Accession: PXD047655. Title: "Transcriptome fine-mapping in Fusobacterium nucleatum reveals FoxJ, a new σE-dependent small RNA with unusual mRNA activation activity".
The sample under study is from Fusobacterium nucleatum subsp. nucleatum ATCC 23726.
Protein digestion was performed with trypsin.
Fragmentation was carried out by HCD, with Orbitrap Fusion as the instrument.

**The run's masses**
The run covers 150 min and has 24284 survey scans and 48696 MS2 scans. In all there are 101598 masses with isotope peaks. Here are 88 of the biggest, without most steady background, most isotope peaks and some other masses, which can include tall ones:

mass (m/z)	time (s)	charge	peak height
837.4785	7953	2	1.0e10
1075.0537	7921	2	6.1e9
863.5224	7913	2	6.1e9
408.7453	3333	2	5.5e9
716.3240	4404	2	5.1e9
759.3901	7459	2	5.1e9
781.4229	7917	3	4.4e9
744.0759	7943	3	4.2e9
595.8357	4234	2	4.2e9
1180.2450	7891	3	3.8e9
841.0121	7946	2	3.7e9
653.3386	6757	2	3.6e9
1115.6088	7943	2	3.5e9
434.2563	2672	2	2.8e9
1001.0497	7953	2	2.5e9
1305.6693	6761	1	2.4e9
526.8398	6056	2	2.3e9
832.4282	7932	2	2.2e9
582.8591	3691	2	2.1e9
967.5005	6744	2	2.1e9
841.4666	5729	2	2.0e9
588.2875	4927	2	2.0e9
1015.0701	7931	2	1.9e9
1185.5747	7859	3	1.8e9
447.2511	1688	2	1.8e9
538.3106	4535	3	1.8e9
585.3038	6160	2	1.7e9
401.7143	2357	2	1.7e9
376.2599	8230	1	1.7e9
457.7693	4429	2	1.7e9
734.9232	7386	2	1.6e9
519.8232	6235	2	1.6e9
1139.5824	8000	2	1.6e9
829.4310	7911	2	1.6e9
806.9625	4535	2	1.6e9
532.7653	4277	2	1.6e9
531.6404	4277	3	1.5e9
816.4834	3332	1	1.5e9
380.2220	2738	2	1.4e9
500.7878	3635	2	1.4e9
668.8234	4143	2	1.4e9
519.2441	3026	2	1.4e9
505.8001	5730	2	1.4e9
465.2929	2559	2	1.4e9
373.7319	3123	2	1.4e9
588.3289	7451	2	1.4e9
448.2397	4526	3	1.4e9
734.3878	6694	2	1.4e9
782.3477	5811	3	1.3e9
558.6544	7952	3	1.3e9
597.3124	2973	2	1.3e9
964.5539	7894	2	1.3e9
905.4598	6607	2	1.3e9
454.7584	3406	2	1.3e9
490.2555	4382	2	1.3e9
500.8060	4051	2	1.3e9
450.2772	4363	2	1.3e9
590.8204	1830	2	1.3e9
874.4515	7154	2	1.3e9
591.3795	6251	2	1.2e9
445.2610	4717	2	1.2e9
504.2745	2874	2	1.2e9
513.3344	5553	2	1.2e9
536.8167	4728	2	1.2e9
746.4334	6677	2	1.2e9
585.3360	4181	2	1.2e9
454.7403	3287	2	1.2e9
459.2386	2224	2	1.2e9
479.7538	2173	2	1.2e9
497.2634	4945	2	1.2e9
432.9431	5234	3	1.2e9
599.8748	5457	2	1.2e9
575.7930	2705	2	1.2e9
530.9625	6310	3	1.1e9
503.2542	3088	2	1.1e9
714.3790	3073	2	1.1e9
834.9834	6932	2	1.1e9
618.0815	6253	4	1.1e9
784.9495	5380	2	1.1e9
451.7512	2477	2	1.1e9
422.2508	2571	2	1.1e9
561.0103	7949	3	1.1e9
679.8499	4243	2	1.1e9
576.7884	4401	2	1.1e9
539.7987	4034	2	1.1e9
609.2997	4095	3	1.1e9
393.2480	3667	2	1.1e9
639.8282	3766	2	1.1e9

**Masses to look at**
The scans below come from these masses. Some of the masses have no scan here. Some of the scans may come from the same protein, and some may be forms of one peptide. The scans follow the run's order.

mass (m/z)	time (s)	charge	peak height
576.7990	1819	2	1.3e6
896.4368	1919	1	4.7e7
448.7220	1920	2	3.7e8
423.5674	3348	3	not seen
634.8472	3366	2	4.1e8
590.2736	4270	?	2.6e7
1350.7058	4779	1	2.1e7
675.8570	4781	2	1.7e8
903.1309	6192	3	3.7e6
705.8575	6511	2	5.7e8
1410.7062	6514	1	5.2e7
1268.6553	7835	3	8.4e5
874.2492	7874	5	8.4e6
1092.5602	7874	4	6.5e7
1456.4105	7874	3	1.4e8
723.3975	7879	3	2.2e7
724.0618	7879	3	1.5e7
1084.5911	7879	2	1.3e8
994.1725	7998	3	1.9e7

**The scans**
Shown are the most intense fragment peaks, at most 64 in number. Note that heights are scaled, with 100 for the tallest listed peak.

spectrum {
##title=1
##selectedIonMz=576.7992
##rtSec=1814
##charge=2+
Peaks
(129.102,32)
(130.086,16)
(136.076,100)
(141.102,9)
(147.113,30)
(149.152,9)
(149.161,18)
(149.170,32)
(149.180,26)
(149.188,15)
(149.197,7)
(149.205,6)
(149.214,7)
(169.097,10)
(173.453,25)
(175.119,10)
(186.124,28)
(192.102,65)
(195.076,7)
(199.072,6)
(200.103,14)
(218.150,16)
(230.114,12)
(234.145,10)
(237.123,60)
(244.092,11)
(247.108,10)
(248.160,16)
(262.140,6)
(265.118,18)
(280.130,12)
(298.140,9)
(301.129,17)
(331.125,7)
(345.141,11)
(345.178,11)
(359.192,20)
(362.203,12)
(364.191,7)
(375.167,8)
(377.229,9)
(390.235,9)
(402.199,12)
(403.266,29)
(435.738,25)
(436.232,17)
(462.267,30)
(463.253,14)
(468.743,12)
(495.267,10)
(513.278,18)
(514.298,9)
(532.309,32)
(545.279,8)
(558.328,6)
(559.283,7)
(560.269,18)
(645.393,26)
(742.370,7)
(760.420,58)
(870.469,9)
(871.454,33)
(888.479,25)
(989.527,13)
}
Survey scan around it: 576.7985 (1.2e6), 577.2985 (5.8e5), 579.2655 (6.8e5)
Call: YTQDIEK(+57.02)AK (fair)
From: ABC transporter, substrate-binding protein, family 5 (oppA3, D5RBV3), if the peptide is right
Peak annotations: 147.11: y1 +K, 218.15: y2 +A, 403.27: y3 +K(+57.02), 532.31: y4 +E, 645.39: y5 +I, 760.42: y6 +D, 888.48: y7 +Q, 989.53: y8 +T, 495.27: y8++, 265.12: b2 +YT, 129.10: y1-H2O, 130.09: y1-NH3, 514.30: y4-H2O, 870.47: y7-H2O, 871.45: y7-NH3, 435.74: y7-H2O++, 436.23: y7-NH3++, 247.11: b2-H2O, 375.17: b3-H2O, 237.12: a2, 230.11: internal TQ, 244.09: internal QD, 345.14: internal TQD, 136.08: immonium Y

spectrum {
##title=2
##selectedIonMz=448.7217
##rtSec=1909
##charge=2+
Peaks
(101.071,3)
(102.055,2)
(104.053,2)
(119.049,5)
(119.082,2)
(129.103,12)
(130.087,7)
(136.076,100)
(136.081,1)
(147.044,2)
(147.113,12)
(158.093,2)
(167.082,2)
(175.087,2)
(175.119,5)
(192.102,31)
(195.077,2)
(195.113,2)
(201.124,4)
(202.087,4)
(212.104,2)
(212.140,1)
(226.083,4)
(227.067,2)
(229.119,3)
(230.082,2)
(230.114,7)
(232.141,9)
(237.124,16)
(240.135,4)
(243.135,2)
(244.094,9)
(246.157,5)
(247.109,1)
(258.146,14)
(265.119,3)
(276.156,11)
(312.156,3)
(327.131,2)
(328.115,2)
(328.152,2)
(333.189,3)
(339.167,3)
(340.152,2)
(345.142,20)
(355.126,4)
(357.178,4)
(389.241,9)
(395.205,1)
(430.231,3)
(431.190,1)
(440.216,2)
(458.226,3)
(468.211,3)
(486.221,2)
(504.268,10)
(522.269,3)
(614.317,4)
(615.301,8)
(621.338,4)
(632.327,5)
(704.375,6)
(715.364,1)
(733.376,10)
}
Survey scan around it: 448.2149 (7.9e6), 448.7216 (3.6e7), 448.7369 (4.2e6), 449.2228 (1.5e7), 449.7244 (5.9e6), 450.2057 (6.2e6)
Call: YTQDIEK (firm)
From: ABC transporter, substrate-binding protein, family 5 (oppA3, D5RBV3)
Peak annotations: 147.11: y1 +K, 276.16: y2 +E, 389.24: y3 +I, 504.27: y4 +D, 632.33: y5 +Q, 733.38: y6 +T, 265.12: b2 +YT, 129.10: y1-H2O, 130.09: y1-NH3, 258.15: y2-H2O, 614.32: y5-H2O, 615.30: y5-NH3, 715.36: y6-H2O, 247.11: b2-H2O, 237.12: a2, 201.12: internal DI-CO, 212.10: internal TQ-H2O, 229.12: internal DI, 230.11: internal TQ, 243.14: internal IE, 244.09: internal QD, 327.13: internal TQD-H2O, 345.14: internal TQD, 357.18: internal QDI, 458.23: internal TQDI, 486.22: internal QDIE, 101.07: immonium Q, 102.06: immonium E, 136.08: immonium Y

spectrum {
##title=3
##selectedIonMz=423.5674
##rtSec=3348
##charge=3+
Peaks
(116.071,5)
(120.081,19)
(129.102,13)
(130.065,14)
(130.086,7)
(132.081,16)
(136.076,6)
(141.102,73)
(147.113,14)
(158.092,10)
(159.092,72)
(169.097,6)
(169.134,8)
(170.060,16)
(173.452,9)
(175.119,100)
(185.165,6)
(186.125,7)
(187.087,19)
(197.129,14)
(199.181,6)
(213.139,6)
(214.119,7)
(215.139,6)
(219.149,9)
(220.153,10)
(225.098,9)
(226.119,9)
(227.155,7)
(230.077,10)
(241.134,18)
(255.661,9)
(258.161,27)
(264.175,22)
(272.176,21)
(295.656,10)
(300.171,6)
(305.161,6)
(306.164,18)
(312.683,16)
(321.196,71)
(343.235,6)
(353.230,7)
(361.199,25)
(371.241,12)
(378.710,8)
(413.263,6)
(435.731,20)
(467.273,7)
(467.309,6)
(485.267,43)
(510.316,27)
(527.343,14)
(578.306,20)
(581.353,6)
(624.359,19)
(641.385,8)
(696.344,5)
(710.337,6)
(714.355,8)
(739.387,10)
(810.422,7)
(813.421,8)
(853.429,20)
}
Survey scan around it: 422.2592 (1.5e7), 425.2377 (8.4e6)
Call: IWVNDNPVRR (firm)
From: ABC transporter, substrate-binding protein, family 5 (oppA3, D5RBV3)
Peak annotations: 175.12: y1 +R, 527.34: y4 +PVR, 264.18: y4++, 641.39: y5 +N, 321.20: y5++, 378.71: y6++ +D, 435.73: y7++ +N, 485.27: y8++ +V, 578.31: y9++ +W, 300.17: b2 +IW, 158.09: y1-NH3, 413.26: y3-NH3, 510.32: y4-NH3, 255.66: y4-NH3++, 624.36: y5-NH3, 312.68: y5-NH3++, 739.39: y6-NH3, 853.43: y7-NH3, 272.18: a2, 371.24: a3, 169.13: internal PV-CO, 186.13: internal VN-CO, 197.13: internal PV, 214.12: internal VN, 230.08: internal ND, 353.23: internal PVR, 467.27: internal NPVR, 159.09: immonium W

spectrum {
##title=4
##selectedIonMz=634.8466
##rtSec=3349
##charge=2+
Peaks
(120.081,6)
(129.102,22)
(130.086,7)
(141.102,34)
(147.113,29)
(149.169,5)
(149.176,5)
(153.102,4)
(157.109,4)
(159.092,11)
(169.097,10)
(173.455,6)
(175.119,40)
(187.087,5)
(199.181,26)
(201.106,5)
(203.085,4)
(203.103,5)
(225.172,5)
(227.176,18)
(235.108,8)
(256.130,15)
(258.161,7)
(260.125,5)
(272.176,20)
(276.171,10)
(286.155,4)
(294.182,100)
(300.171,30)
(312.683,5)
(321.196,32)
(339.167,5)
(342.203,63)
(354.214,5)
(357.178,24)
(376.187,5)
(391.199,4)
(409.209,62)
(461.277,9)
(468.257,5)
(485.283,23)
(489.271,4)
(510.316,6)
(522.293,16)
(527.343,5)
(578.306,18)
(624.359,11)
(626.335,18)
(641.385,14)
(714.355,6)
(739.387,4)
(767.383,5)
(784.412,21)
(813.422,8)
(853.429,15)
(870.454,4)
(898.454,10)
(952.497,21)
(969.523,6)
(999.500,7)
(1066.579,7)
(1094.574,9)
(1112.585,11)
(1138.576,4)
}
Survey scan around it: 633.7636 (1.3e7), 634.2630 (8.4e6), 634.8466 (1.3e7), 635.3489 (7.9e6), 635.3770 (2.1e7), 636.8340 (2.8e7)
The same neutral mass as scan 3, in a different charge state and at about the same time. Recurring here: that scan's b2, y1, y4, y5, y5++ and y9++.
Call: IWVNDNPVRR (firm)
From: ABC transporter, substrate-binding protein, family 5 (oppA3, D5RBV3)
Peak annotations: 175.12: y1 +R, 527.34: y4 +PVR, 641.39: y5 +N, 321.20: y5++, 870.45: y7 +ND, 969.52: y8 +V, 578.31: y9++ +W, 300.17: b2 +IW, 1094.57: b9, 157.11: y1-H2O, 510.32: y4-NH3, 624.36: y5-NH3, 312.68: y5-NH3++, 739.39: y6-NH3, 853.43: y7-NH3, 952.50: y8-NH3, 1138.58: y9-NH3, 272.18: a2, 1066.58: a9, 626.34: p-NH3++, 159.09: immonium W

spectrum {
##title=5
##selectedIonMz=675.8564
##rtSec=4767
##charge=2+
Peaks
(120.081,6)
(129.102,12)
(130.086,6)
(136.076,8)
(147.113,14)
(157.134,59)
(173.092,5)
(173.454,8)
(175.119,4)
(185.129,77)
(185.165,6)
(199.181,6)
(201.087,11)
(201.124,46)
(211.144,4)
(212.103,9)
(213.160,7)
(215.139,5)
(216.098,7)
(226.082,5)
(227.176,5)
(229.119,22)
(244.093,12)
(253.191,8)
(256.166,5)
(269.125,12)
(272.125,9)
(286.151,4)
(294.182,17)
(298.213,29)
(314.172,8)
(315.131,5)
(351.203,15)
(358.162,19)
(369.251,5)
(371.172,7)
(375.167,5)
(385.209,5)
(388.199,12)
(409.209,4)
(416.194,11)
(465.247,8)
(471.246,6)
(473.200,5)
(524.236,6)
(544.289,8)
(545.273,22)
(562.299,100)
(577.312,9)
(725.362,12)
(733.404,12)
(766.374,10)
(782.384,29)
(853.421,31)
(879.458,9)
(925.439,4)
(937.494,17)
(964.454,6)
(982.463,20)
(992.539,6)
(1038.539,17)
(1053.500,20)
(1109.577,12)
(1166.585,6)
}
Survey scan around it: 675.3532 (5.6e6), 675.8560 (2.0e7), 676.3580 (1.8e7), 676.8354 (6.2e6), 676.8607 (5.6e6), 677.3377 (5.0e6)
Call: ALLAEAGYPNGFK (firm)
From: ABC transporter, substrate-binding protein, family 5 (oppA3, D5RBV3)
Peak annotations: 147.11: y1 +K, 294.18: y2 +F, 351.20: y3 +G, 465.25: y4 +N, 562.30: y5 +P, 725.36: y6 +Y, 782.38: y7 +G, 853.42: y8 +A, 982.46: y9 +E, 1053.50: y10 +A, 1166.59: y11 +L, 185.13: b2 +AL, 298.21: b3 +L, 369.25: b4 +A, 129.10: y1-H2O, 130.09: y1-NH3, 545.27: y5-NH3, 964.45: y9-H2O, 157.13: a2, 173.09: internal AE-CO, 199.18: internal LL-CO, 201.09: internal AE, 212.10: internal PN, 227.18: internal LL, 269.13: internal PNG, 272.13: internal AEA, 314.17: internal LAE, 375.17: internal YPN, 385.21: internal LAEA, 416.19: internal PNGF, 120.08: immonium F, 136.08: immonium Y
Another precursor seems to contribute: DLELINKDDFK (2+), giving 229.12: b2, 358.16: b3, 409.21: y3, 471.25: b4, 524.24: y4, 766.37: y6, 879.46: y7, 992.54: y8

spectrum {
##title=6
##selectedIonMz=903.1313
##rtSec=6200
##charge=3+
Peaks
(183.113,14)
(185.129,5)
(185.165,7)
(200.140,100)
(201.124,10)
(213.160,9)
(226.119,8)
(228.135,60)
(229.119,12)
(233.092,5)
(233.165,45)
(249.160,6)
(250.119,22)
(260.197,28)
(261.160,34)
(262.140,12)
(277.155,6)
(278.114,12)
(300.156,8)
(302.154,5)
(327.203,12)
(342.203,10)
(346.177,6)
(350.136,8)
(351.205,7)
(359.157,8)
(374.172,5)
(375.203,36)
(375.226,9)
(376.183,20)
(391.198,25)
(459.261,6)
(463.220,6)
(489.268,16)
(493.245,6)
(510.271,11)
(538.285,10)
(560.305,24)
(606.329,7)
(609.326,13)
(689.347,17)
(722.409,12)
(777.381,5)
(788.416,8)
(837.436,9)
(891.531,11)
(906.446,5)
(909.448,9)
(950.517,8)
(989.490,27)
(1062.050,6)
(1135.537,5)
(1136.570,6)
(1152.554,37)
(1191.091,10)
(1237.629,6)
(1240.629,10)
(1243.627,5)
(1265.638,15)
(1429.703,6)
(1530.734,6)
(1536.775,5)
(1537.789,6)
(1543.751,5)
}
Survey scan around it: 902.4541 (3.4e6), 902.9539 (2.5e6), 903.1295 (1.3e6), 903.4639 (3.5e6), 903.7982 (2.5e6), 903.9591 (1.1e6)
Call: NIVEETN(+0.98)RTIGLETGELDIAYDIK (good)
From: ABC transporter, substrate-binding protein, family 5 (oppA3, D5RBV3)
Peak annotations: 260.20: y2 +IK, 375.23: y3 +D, 538.29: y4 +Y, 609.33: y5 +A, 722.41: y6 +I, 837.44: y7 +D, 950.52: y8 +L, 1237.63: y11 +TGE, 1536.78: y14 +GLE, 1062.05: y19++, 1191.09: y21++ +EE, 1240.63: y22++ +V, 228.14: b2 +NI, 327.20: b3 +V, 200.14: a2, 300.16: internal GLE, 342.20: internal IVE, 350.14: internal AYD, 463.22: internal DIAY, 1537.79: y14 isotope

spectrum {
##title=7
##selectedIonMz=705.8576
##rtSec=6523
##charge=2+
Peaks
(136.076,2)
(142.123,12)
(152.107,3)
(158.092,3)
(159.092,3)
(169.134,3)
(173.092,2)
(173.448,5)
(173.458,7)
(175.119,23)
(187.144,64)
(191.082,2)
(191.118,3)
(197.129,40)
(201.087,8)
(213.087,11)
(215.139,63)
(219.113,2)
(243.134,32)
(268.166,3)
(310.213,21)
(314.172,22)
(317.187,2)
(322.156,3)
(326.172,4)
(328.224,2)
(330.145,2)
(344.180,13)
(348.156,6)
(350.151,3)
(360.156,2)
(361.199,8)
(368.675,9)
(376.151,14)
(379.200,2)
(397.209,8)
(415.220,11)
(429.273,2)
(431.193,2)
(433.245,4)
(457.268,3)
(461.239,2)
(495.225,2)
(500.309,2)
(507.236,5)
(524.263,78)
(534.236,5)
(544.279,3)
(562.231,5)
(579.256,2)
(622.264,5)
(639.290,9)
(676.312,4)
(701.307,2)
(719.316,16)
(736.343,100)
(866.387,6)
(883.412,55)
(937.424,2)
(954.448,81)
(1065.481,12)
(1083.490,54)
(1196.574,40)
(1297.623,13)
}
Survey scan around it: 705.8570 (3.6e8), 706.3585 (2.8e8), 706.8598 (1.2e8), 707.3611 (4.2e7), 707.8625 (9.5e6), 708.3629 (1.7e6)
Call: ITLEAFPDYWR (firm)
From: ABC transporter, substrate-binding protein, family 5 (oppA3, D5RBV3)
Peak annotations: 175.12: y1 +R, 361.20: y2 +W, 524.26: y3 +Y, 639.29: y4 +D, 736.34: y5 +P, 368.68: y5++, 883.41: y6 +F, 954.45: y7 +A, 1083.49: y8 +E, 1196.57: y9 +L, 1297.62: y10 +T, 215.14: b2 +IT, 328.22: b3 +L, 457.27: b4 +E, 158.09: y1-NH3, 507.24: y3-NH3, 622.26: y4-NH3, 719.32: y5-NH3, 866.39: y6-NH3, 937.42: y7-NH3, 1065.48: y8-H2O, 197.13: b2-H2O, 310.21: b3-H2O, 187.14: a2, 429.27: a4, 173.09: internal EA-CO, 191.12: internal AF-CO, 201.09: internal EA, 213.09: internal PD, 219.11: internal AF, 243.13: internal LE, 314.17: internal LEA, 322.16: internal YW-CO, 326.17: internal TLE-H2O, 330.15: internal EAF-H2O, 344.18: internal TLE, 348.16: internal EAF, 350.15: internal YW, 360.16: internal FPD, 376.15: internal PDY, 415.22: internal TLEA, 431.19: internal AFPD, 461.24: internal LEAF, 562.23: internal PDYW, 136.08: immonium Y, 159.09: immonium W

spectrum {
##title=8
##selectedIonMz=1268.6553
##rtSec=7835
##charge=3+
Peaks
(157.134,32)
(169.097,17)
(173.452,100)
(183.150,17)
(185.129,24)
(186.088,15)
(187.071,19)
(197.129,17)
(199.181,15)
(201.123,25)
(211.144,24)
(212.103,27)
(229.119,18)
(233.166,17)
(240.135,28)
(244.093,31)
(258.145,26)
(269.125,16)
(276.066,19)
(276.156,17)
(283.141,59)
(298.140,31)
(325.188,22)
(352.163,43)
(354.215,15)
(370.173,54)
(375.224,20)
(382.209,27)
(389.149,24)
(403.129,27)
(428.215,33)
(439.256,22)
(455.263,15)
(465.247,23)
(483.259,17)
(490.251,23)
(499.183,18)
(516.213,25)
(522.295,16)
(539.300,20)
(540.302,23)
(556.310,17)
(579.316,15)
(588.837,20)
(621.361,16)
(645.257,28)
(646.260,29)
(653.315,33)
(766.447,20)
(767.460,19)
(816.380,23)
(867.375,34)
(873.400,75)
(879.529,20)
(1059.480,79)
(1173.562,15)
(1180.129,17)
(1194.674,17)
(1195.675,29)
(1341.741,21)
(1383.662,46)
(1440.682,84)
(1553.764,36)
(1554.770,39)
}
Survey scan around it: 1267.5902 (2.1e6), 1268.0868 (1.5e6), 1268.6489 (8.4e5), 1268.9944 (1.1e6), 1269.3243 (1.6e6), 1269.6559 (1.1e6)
Call: AIDQKPIIDTVFLGAGEPANSIIGPNIWGYYDVEK (firm)
From: ABC transporter, substrate-binding protein, family 5 (oppA3, D5RBV3)
Peak annotations: 276.16: y2 +EK, 375.22: y3 +V, 490.25: y4 +D, 653.32: y5 +Y, 816.38: y6 +Y, 873.40: y7 +G, 1059.48: y8 +W, 1383.66: y11 +PNI, 1440.68: y12 +G, 1553.76: y13 +I, 185.13: b2 +AI, 428.22: b4 +DQ, 556.31: b5 +K, 766.45: b7 +PI, 879.53: b8 +I, 1194.67: b11 +DTV, 1341.74: b12 +F, 258.15: y2-H2O, 539.30: b10-H2O++, 588.84: b11-H2O++, 157.13: a2, 186.09: internal GAG, 269.13: internal GPN, 283.14: internal PAN, 298.14: internal EPA, 325.19: internal PNI, 354.22: internal QKP, 370.17: internal PANS, 382.21: internal IGPN, 439.26: internal PIID, 483.26: internal PANSI, 499.18: internal GYYD, 540.30: internal PIIDT, 1554.77: y13 isotope

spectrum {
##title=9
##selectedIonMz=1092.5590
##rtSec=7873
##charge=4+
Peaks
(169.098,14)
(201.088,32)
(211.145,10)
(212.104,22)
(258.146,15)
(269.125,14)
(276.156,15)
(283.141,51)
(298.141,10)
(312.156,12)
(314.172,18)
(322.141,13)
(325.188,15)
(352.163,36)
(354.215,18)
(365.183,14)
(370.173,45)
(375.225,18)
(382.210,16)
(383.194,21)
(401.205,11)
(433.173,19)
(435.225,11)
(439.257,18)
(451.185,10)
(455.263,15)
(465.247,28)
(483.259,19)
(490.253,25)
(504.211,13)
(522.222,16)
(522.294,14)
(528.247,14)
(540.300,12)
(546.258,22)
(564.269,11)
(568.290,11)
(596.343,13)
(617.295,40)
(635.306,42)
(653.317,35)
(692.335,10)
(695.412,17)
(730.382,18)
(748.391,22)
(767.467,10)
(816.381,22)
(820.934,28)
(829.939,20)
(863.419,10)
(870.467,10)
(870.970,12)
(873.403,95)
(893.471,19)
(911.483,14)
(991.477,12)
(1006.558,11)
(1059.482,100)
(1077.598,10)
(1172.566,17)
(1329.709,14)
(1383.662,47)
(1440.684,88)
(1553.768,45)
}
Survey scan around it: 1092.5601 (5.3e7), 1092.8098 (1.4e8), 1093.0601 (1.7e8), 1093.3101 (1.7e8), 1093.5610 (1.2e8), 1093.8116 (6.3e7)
Against scan 8, this peptide measures about 563.26 Da heavier. The peaks in common include that scan's y4, y5, y6, y7, y8, y11, y12 and y13. Shifted by that mass: that scan's b2 to 748.39 (b7 here), b4 to 991.48 (b9 here), b7 to 1329.71 (b12 here).
Call: EAISYAIDQKPIIDTVFLGAGEPANSIIGPNIWGYYDVEK (firm)
From: ABC transporter, substrate-binding protein, family 5 (oppA3, D5RBV3)
Peak annotations: 276.16: y2 +EK, 375.23: y3 +V, 490.25: y4 +D, 653.32: y5 +Y, 816.38: y6 +Y, 873.40: y7 +G, 1059.48: y8 +W, 1172.57: y9 +I, 1383.66: y11 +PN, 692.34: y11++, 1440.68: y12 +G, 1553.77: y13 +I, 201.09: b2 +EA, 314.17: b3 +I, 401.21: b4 +S, 564.27: b5 +Y, 635.31: b6 +A, 748.39: b7 +I, 863.42: b8 +D, 991.48: b9 +Q, 1329.71: b12 +KPI, 829.94: b15++ +IDT, 258.15: y2-H2O, 383.19: b4-H2O, 546.26: b5-H2O, 617.30: b6-H2O, 730.38: b7-H2O, 820.93: b15-H2O++, 870.47: b16-H2O++, 169.10: internal PA, 211.15: internal PI, 212.10: internal PN, 269.13: internal GPN, 283.14: internal PAN, 298.14: internal EPA, 322.14: internal SYA, 325.19: internal PNI, 354.22: internal QKP, 370.17: internal PANS, 382.21: internal IGPN, 435.23: internal AISY, 439.26: internal PIID, 483.26: internal PANSI, 568.29: internal PNIWG, 596.34: internal PANSII, 870.97: b16-H2O++ isotope

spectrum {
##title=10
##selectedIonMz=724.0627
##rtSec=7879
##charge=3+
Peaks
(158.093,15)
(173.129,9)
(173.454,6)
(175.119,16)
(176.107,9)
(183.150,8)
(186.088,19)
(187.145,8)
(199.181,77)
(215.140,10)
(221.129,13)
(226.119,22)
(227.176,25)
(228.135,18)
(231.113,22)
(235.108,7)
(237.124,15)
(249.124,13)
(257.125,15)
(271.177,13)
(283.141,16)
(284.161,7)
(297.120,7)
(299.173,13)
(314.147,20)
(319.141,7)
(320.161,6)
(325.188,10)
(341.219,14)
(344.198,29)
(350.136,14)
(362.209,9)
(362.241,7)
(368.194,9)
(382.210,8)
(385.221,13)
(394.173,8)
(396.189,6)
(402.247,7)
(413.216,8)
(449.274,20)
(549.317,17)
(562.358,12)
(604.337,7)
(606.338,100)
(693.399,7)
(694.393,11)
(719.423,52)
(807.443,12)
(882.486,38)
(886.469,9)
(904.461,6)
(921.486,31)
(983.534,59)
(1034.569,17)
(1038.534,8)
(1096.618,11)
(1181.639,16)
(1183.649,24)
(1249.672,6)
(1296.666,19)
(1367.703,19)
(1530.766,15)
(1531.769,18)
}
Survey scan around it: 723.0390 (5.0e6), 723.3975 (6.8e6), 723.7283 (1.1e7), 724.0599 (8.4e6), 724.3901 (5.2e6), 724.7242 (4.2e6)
Call: FTLLEGPQVSITYLGFNLR with an M+2 precursor (firm)
From: ABC transporter, substrate-binding protein, family 5 (oppA3, D5RBV3)
Peak annotations: 175.12: y1 +R, 402.25: y3 +NL, 549.32: y4 +F, 606.34: y5 +G, 719.42: y6 +L, 882.49: y7 +Y, 983.53: y8 +T, 1096.62: y9 +I, 1183.65: y10 +S, 249.12: b2 +FT, 362.21: b3 +L, 604.34: b5 +LE, 886.47: b8 +GPQ, 158.09: y1-NH3, 271.18: y2-NH3, 385.22: y3-NH3, 231.11: b2-H2O, 344.20: b3-H2O, 221.13: a2, 187.15: internal TL-CO, 199.18: internal LL-CO, 215.14: internal TL, 226.12: internal PQ, 227.18: internal LL, 228.14: internal QV, 283.14: internal GPQ, 319.14: internal GFN, 325.19: internal PQV, 382.21: internal GPQV

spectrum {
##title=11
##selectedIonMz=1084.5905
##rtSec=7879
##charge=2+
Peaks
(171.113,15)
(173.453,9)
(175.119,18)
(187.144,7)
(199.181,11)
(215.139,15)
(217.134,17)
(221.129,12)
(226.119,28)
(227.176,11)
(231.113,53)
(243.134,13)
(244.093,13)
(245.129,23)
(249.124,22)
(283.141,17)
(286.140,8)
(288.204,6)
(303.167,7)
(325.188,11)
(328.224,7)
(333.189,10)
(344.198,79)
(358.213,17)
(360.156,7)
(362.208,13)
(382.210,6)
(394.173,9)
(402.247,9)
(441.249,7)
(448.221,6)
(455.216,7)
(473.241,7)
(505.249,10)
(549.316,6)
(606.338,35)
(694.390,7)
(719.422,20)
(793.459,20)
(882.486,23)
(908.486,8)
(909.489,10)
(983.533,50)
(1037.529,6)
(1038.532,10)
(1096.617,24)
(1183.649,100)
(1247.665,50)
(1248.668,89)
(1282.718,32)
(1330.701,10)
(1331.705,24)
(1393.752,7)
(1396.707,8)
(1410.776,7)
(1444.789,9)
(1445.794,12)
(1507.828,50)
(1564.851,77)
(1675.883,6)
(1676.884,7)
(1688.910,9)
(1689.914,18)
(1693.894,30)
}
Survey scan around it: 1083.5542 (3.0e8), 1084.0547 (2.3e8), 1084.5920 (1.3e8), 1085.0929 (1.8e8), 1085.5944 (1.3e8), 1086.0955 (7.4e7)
Call: FTLLEGPQVSITYLGFNLR (firm)
From: ABC transporter, substrate-binding protein, family 5 (oppA3, D5RBV3)
Peak annotations: 175.12: y1 +R, 288.20: y2 +L, 402.25: y3 +N, 549.32: y4 +F, 606.34: y5 +G, 719.42: y6 +L, 882.49: y7 +Y, 983.53: y8 +T, 1096.62: y9 +I, 1183.65: y10 +S, 1282.72: y11 +V, 1410.78: y12 +Q, 1507.83: y13 +P, 1564.85: y14 +G, 1693.89: y15 +E, 249.12: b2 +FT, 362.21: b3 +L, 1393.75: y12-NH3, 1675.88: y15-H2O, 231.11: b2-H2O, 344.20: b3-H2O, 221.13: a2, 187.14: internal TL-CO, 199.18: internal LL-CO, 215.14: internal TL, 226.12: internal PQ, 227.18: internal LL, 243.13: internal LE, 283.14: internal GPQ, 325.19: internal PQV, 328.22: internal TLL, 382.21: internal GPQV, 1676.88: y15-H2O isotope
Another precursor seems to contribute: AVDQPFLM(+15.99)PIEDVFTITGR (2+), giving 171.11: b2, 286.14: b3, 333.19: y3, 694.39: y6, 793.46: y7, 908.49: y8, 1037.53: y9, 1247.67: y11

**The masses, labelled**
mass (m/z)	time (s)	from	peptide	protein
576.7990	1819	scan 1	YTQDIEK(+57.02)AK (uncertain)	oppA3, if the peptide is right
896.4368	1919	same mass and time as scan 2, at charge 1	YTQDIEK	oppA3
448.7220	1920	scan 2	YTQDIEK	oppA3
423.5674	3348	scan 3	IWVNDNPVRR	oppA3
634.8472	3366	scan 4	IWVNDNPVRR	oppA3
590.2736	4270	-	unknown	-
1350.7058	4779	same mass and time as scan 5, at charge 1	ALLAEAGYPNGFK	oppA3
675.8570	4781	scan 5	ALLAEAGYPNGFK	oppA3
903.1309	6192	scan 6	NIVEETN(+0.98)RTIGLETGELDIAYDIK	oppA3
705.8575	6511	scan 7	ITLEAFPDYWR	oppA3
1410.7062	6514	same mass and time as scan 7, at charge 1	ITLEAFPDYWR	oppA3
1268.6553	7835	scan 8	AIDQKPIIDTVFLGAGEPANSIIGPNIWGYYDVEK	oppA3
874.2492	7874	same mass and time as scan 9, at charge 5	EAISYAIDQKPIIDTVFLGAGEPANSIIGPNIWGYYDVEK	oppA3
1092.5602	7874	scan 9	EAISYAIDQKPIIDTVFLGAGEPANSIIGPNIWGYYDVEK	oppA3
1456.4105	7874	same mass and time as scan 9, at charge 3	EAISYAIDQKPIIDTVFLGAGEPANSIIGPNIWGYYDVEK	oppA3
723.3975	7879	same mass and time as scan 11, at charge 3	FTLLEGPQVSITYLGFNLR	oppA3
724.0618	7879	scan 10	FTLLEGPQVSITYLGFNLR with an M+2 precursor	oppA3
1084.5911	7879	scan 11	FTLLEGPQVSITYLGFNLR	oppA3
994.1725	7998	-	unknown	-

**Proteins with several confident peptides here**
- Scans 2, 3, 4, 5, 6, 7, 8, 9, 10 and 11: 8 peptides of ABC transporter, substrate-binding protein, family 5 (oppA3, D5RBV3). These scans cover residues 205-215, 227-250, 263-281, 292-338, 341-353 and 356-365 of its 511 residues. Scan 1 may belong here too.